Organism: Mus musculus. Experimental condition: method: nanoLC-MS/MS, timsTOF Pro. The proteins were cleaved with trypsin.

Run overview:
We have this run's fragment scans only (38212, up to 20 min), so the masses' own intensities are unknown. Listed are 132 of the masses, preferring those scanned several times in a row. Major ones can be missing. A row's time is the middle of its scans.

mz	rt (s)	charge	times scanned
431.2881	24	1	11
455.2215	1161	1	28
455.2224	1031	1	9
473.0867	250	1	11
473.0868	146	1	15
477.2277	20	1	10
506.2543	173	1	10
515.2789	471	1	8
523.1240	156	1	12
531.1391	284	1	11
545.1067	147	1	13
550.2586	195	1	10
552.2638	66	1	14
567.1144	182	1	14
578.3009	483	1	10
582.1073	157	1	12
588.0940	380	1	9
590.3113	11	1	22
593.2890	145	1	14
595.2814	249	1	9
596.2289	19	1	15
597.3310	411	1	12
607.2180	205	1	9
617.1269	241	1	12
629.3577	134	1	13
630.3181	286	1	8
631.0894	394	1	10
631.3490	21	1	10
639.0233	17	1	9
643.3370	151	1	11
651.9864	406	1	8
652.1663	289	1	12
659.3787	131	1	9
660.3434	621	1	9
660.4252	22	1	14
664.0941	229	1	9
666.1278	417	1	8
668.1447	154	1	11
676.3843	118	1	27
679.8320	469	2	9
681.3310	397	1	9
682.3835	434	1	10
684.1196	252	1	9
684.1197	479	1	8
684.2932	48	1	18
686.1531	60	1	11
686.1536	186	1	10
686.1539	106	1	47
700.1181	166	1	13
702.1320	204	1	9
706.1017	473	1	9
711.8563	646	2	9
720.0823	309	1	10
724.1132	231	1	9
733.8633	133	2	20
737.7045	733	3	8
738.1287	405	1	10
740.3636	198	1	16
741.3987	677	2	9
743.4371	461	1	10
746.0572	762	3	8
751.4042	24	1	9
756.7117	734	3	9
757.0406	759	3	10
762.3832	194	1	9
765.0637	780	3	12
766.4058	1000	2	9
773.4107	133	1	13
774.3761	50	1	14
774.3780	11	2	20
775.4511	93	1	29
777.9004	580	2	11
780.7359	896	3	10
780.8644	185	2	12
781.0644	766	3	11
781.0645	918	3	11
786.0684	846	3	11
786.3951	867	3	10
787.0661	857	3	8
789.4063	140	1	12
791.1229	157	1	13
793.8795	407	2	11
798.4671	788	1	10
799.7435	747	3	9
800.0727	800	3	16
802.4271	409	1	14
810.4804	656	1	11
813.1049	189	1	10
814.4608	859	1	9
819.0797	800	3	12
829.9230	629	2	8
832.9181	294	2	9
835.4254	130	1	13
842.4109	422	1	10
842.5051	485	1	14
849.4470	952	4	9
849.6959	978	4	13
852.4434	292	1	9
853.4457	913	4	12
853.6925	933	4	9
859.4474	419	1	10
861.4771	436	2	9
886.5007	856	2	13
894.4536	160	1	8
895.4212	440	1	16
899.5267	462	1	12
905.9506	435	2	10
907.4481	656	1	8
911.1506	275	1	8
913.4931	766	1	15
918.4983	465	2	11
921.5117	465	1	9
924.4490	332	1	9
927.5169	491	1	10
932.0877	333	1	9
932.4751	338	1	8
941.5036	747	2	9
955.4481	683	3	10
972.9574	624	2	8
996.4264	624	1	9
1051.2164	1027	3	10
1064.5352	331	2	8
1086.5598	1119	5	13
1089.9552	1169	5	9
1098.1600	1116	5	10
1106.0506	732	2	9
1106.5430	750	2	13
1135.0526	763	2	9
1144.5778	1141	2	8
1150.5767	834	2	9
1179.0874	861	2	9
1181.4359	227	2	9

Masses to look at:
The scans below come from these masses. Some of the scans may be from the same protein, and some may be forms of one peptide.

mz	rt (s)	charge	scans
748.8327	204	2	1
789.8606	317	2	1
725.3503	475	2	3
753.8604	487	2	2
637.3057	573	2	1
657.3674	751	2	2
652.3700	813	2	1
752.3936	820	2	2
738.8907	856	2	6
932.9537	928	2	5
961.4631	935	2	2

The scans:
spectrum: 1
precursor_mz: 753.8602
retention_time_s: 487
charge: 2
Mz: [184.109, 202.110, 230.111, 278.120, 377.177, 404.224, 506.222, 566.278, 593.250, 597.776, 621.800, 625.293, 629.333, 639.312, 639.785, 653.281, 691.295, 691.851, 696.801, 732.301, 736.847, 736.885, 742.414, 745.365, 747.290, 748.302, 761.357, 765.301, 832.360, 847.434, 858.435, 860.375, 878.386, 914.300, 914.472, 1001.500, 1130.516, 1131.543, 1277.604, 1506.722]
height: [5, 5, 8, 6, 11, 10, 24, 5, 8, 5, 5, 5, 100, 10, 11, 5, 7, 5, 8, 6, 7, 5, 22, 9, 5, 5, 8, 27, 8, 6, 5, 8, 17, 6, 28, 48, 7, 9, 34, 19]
Assigned peaks:
* 404.224 = y4
* 629.333 = y6
* 742.414 = y7
* 914.472 = y9
* 1001.500 = y10
* 1130.516 = y11
* 1277.604 = y12
* 639.312 = y12++
* 230.111 = b2
* 377.177 = b3
* 506.222 = b4
* 593.250 = b5
* 765.301 = b7
* 878.386 = b8
* 747.290 = b7-H2O
* 860.375 = b8-H2O
Best candidate: [Carbamidomethyl]-TAFESGDIPQAASR (confidence 0.65)
Source protein: Immunity related GTPase cinema (Irgc, D3Z720), if the peptide is right

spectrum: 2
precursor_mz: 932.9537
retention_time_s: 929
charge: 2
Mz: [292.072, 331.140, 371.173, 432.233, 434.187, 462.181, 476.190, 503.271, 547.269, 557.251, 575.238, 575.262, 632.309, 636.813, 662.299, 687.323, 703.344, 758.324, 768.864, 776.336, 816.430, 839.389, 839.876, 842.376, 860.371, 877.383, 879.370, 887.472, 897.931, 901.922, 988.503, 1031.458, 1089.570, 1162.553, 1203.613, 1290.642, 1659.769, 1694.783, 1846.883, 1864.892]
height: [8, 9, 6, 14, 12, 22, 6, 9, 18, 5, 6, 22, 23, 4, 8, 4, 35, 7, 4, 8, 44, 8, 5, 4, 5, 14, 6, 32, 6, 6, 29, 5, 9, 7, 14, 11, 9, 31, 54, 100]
Assigned peaks:
* 432.233 = y3
* 503.271 = y4
* 632.309 = y5
* 703.344 = y6
* 816.430 = y7
* 887.472 = y8
* 988.503 = y9
* 1089.570 = y10
* 1203.613 = y11
* 1290.642 = y12
* 1694.783 = y15
* 331.140 = b3
* 462.181 = b4
* 575.262 = b5
* 662.299 = b6
* 776.336 = b7
* 877.383 = b8
* 1162.553 = b11
* 636.813 = y12-H2O++
* 839.389 = y15-NH3++
* 557.251 = b5-H2O
* 758.324 = b7-H2O
* 860.371 = b8-NH3
* 1031.458 = b10-H2O
* 434.187 = a4
* 547.269 = a5
* 1864.892 = precursor
Best candidate: AVC[Carbamidomethyl]MLSNTTAIAEAWAR (confidence 0.99)
Source protein: Tubulin alpha-1A chain (Tuba1a, P68369) (or a close relative)

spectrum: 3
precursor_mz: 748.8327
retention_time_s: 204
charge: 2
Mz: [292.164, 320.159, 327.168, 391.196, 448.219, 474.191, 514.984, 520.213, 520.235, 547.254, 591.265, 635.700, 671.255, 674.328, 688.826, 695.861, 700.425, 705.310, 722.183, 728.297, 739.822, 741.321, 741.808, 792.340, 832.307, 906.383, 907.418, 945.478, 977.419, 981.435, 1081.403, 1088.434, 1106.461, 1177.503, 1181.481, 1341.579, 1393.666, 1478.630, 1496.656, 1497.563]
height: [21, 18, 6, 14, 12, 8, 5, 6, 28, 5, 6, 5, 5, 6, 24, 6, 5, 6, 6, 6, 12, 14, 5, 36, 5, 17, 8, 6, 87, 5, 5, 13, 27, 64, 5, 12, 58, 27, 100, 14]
Assigned peaks:
* 448.219 = y4
* 906.383 = y8
* 977.419 = y9
* 1106.461 = y10
* 1177.503 = y11
* 320.159 = b2
* 391.196 = b3
* 520.235 = b4
* 591.265 = b5
* 705.310 = b6
* 792.340 = b7
* 1088.434 = y10-H2O
* 292.164 = a2
* 739.822 = precursor-H2O++
* 1496.656 = precursor
Best candidate: [Carbamidomethyl]-VYAEANSQESADR (confidence 0.70)
Source protein: Phosphoacetylglucosamine mutase (Pgm3, Q9CYR6), if the peptide is right

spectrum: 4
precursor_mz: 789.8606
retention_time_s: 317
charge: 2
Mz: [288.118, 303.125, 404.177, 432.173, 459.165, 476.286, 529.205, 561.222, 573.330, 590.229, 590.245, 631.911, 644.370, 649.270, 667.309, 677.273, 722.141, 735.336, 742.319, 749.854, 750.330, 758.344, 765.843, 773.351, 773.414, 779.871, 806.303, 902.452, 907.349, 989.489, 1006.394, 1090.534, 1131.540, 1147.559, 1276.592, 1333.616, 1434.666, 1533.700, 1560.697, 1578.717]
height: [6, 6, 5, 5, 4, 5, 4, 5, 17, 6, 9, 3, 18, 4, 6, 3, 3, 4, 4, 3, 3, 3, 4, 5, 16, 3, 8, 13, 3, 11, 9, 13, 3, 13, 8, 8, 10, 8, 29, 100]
Assigned peaks:
* 476.286 = y4
* 573.330 = y5
* 644.370 = y6
* 773.414 = y7
* 902.452 = y8
* 989.489 = y9
* 1090.534 = y10
* 1147.559 = y11
* 1276.592 = y12
* 1333.616 = y13
* 667.309 = y13++
* 1434.666 = y14
* 303.125 = b3
* 432.173 = b4
* 590.245 = b6
* 677.273 = b7
* 806.303 = b8
* 1006.394 = b10
* 404.177 = a4
* 1578.717 = precursor
* 288.118 = int(TGE)
Best candidate: [Carbamidomethyl]-STGEGTSEEAPLSTR (confidence 0.85)
Source protein: Immunity related GTPase cinema (Irgc, D3Z720)

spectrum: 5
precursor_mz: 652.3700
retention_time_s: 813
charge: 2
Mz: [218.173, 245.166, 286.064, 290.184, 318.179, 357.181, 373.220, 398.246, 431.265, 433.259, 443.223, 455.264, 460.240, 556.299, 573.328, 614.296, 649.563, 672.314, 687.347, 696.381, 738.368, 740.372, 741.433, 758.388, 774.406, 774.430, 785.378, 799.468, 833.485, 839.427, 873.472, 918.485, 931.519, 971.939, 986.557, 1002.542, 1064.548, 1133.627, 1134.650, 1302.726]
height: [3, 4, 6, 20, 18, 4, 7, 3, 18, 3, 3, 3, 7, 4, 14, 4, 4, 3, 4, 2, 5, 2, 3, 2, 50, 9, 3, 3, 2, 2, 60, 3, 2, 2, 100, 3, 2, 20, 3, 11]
Assigned peaks:
* 373.220 = y3
* 573.328 = y5
* 774.406 = y7
* 873.472 = y8
* 986.557 = y9
* 1133.627 = y10
* 318.179 = b2
* 431.265 = b3
* 931.519 = b8
* 443.223 = y4-NH3
* 556.299 = y5-NH3
* 290.184 = a2
Best candidate: [Carbamidomethyl]-IFLVSNLSPTR (confidence 0.85)
Source protein: Immunity related GTPase cinema (Irgc, D3Z720)

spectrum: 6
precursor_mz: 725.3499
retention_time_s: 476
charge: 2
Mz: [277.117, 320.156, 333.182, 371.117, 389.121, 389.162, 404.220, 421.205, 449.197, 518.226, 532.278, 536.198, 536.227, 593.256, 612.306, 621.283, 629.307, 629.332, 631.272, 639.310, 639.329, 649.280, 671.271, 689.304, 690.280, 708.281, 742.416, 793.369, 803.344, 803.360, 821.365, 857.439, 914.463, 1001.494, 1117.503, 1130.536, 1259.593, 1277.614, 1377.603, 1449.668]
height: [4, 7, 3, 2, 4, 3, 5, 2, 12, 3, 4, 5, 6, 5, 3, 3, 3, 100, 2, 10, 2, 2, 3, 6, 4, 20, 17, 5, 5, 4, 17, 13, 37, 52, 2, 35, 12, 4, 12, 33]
Assigned peaks:
* 333.182 = y3
* 404.220 = y4
* 532.278 = y5
* 629.332 = y6
* 742.416 = y7
* 857.439 = y8
* 914.463 = y9
* 1001.494 = y10
* 1130.536 = y11
* 1277.614 = y12
* 639.310 = y12++
* 320.156 = b3
* 449.197 = b4
* 536.227 = b5
* 593.256 = b6
* 708.281 = b7
* 821.365 = b8
* 1117.503 = b11
* 612.306 = y6-NH3
* 1259.593 = y12-H2O
* 518.226 = b5-H2O
* 690.280 = b7-H2O
* 803.360 = b8-H2O
* 421.205 = a4
* 793.369 = a8
* 277.117 = int(FE)
Best candidate: TAFESGDIPQAASR (confidence 0.99)
Source protein: Immunity related GTPase cinema (Irgc, D3Z720)

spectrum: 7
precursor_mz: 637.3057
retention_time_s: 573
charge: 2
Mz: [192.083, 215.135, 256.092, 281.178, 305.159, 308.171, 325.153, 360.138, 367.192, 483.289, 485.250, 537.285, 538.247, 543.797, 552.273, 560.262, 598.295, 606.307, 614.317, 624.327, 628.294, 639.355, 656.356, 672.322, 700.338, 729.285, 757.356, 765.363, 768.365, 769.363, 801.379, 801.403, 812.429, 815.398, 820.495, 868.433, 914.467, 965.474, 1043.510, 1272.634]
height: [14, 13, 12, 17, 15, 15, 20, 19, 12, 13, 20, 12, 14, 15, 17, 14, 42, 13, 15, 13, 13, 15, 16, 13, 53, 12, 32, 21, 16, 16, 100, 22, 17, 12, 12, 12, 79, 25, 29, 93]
Assigned peaks:
* 485.250 = y3
* 700.338 = y5
* 801.379 = y6
* 914.467 = y7
* 1043.510 = y8
* 360.138 = b3
* 305.159 = y2-NH3
* 628.294 = precursor-H2O++
Best candidate: TEELTTNYFR (confidence 0.99)
Source protein: Serine protease inhibitor A3A (Serpina3a, Q6P4P1)

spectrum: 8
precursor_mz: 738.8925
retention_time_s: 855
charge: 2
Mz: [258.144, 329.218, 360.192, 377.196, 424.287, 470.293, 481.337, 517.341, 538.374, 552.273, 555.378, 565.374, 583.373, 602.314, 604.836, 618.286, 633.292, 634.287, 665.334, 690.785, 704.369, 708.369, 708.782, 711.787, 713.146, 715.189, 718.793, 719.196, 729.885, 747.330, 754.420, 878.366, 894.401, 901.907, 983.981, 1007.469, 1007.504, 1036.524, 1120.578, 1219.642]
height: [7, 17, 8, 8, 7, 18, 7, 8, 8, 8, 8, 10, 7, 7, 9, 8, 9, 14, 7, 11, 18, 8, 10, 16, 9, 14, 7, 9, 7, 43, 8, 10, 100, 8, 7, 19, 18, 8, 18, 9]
Assigned peaks:
* 360.192 = y3
* 633.292 = y6
* 747.330 = y7
* 894.401 = y8
* 1007.504 = y9
* 1120.578 = y10
* 1219.642 = y11
* 258.144 = b3
* 470.293 = b5
* 583.373 = b6
* 552.273 = y10-NH3++
* 565.374 = b6-H2O
* 729.885 = precursor-H2O++
Best candidate: GLSVLLFNDGTQGR (confidence 0.99)
Source protein: Phosphoacetylglucosamine mutase (Pgm3, Q9CYR6)

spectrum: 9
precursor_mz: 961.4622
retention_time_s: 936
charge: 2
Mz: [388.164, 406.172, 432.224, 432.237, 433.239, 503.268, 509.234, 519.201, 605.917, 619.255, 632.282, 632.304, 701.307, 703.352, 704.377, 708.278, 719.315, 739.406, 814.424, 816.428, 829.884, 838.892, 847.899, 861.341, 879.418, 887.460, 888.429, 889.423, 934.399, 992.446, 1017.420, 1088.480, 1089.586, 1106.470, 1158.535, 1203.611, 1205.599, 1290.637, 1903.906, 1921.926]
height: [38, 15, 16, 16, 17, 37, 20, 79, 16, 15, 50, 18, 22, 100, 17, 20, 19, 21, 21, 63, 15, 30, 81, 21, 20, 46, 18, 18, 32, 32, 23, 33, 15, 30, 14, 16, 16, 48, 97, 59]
Compared with scan 2, the neutral mass is about 57.02 Da heavier. Shared peaks include that scan's y3, y4, y5, y6, y7, y8, y10 and y11. Shifted by that mass: that scan's b3 to 388.164, b4 to 519.201, b5 to 632.282, b6 to 719.315, b8 to 934.399.
Assigned peaks:
* 432.237 = y3
* 503.268 = y4
* 632.304 = y5
* 703.352 = y6
* 816.428 = y7
* 887.460 = y8
* 1089.586 = y10
* 1203.611 = y11
* 847.899 = y15++
* 388.164 = b3
* 519.201 = b4
* 632.282 = b5
* 719.315 = b6
* 934.399 = b8
* 1106.470 = b10
* 1290.637 = b12
* 838.892 = y15-H2O++
* 888.429 = y16-H2O++
* 701.307 = b6-H2O
* 1088.480 = b10-H2O
Best candidate: [Carbamidomethyl]-AVC[Carbamidomethyl]MLSNTTAIAEAWAR (confidence 0.75)
Source protein: Tubulin alpha-1A chain (Tuba1a, P68369) (or a close relative), if the peptide is right

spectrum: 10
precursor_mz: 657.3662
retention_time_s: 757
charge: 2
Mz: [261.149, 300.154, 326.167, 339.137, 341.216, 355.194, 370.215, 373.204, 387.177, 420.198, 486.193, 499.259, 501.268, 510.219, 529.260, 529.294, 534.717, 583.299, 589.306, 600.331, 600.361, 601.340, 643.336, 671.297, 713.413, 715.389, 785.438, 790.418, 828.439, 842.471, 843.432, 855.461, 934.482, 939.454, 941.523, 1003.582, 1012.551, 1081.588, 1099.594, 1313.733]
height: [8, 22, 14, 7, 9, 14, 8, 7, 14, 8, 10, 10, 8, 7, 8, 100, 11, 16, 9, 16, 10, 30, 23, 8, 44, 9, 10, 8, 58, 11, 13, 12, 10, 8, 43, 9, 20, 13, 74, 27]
Assigned peaks:
* 529.294 = y5
* 600.331 = y6
* 713.413 = y7
* 828.439 = y8
* 941.523 = y9
* 1012.551 = y10
* 1099.594 = y11
* 373.204 = b4
* 785.438 = b8
* 1081.588 = y11-H2O
* 355.194 = b4-H2O
* 583.299 = b6-H2O
* 300.154 = int(ALD)
* 326.167 = int(PEV)
Best candidate: TISALDLAPEVGK (confidence 0.99)
Source protein: WD repeat-containing protein 54 (Wdr54, Q9R0D8)

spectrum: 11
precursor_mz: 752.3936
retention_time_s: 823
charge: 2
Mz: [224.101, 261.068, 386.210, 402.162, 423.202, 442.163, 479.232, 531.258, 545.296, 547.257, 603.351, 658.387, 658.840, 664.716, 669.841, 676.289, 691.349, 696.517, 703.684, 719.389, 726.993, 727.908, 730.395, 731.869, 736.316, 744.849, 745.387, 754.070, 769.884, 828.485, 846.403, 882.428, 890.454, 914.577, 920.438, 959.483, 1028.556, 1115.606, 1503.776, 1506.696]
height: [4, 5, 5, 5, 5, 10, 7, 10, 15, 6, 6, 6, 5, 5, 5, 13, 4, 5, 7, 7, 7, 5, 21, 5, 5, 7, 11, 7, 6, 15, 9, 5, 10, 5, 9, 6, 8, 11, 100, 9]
Assigned peaks:
* 545.296 = y4
* 658.387 = y5
* 828.485 = y7
* 1028.556 = y9
* 1115.606 = y10
* 676.289 = b7
* 846.403 = b9
* 959.483 = b10
* 224.101 = b3-H2O
* 1503.776 = precursor
Best candidate: PSGFSEAAVLQEIR (confidence 0.85)
Source protein: Immunity related GTPase cinema (Irgc, D3Z720)

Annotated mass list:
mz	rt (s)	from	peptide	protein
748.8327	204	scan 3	[Carbamidomethyl]-VYAEANSQESADR (uncertain)	Pgm3, if the peptide is right
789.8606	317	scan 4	[Carbamidomethyl]-STGEGTSEEAPLSTR	Irgc
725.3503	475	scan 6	TAFESGDIPQAASR	Irgc
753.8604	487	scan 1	[Carbamidomethyl]-TAFESGDIPQAASR (uncertain)	Irgc, if the peptide is right
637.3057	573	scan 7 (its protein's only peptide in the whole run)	TEELTTNYFR	Serpina3a (rests on one peptide)
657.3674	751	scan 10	TISALDLAPEVGK	Wdr54
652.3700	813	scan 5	[Carbamidomethyl]-IFLVSNLSPTR	Irgc
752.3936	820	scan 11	PSGFSEAAVLQEIR	Irgc
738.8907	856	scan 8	GLSVLLFNDGTQGR	Pgm3
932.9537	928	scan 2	AVC[Carbamidomethyl]MLSNTTAIAEAWAR	Tuba1a (or a close relative)
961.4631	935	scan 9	[Carbamidomethyl]-AVC[Carbamidomethyl]MLSNTTAIAEAWAR (uncertain)	Tuba1a (or a close relative), if the peptide is right

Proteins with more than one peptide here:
- Scans 4, 5, 6 and 11: 4 peptides of Immunity related GTPase cinema (Irgc, D3Z720). These scans cover residues 27-40, 180-193, 210-220 and 426-440 of its 463 residues. Scan 1 may belong here too.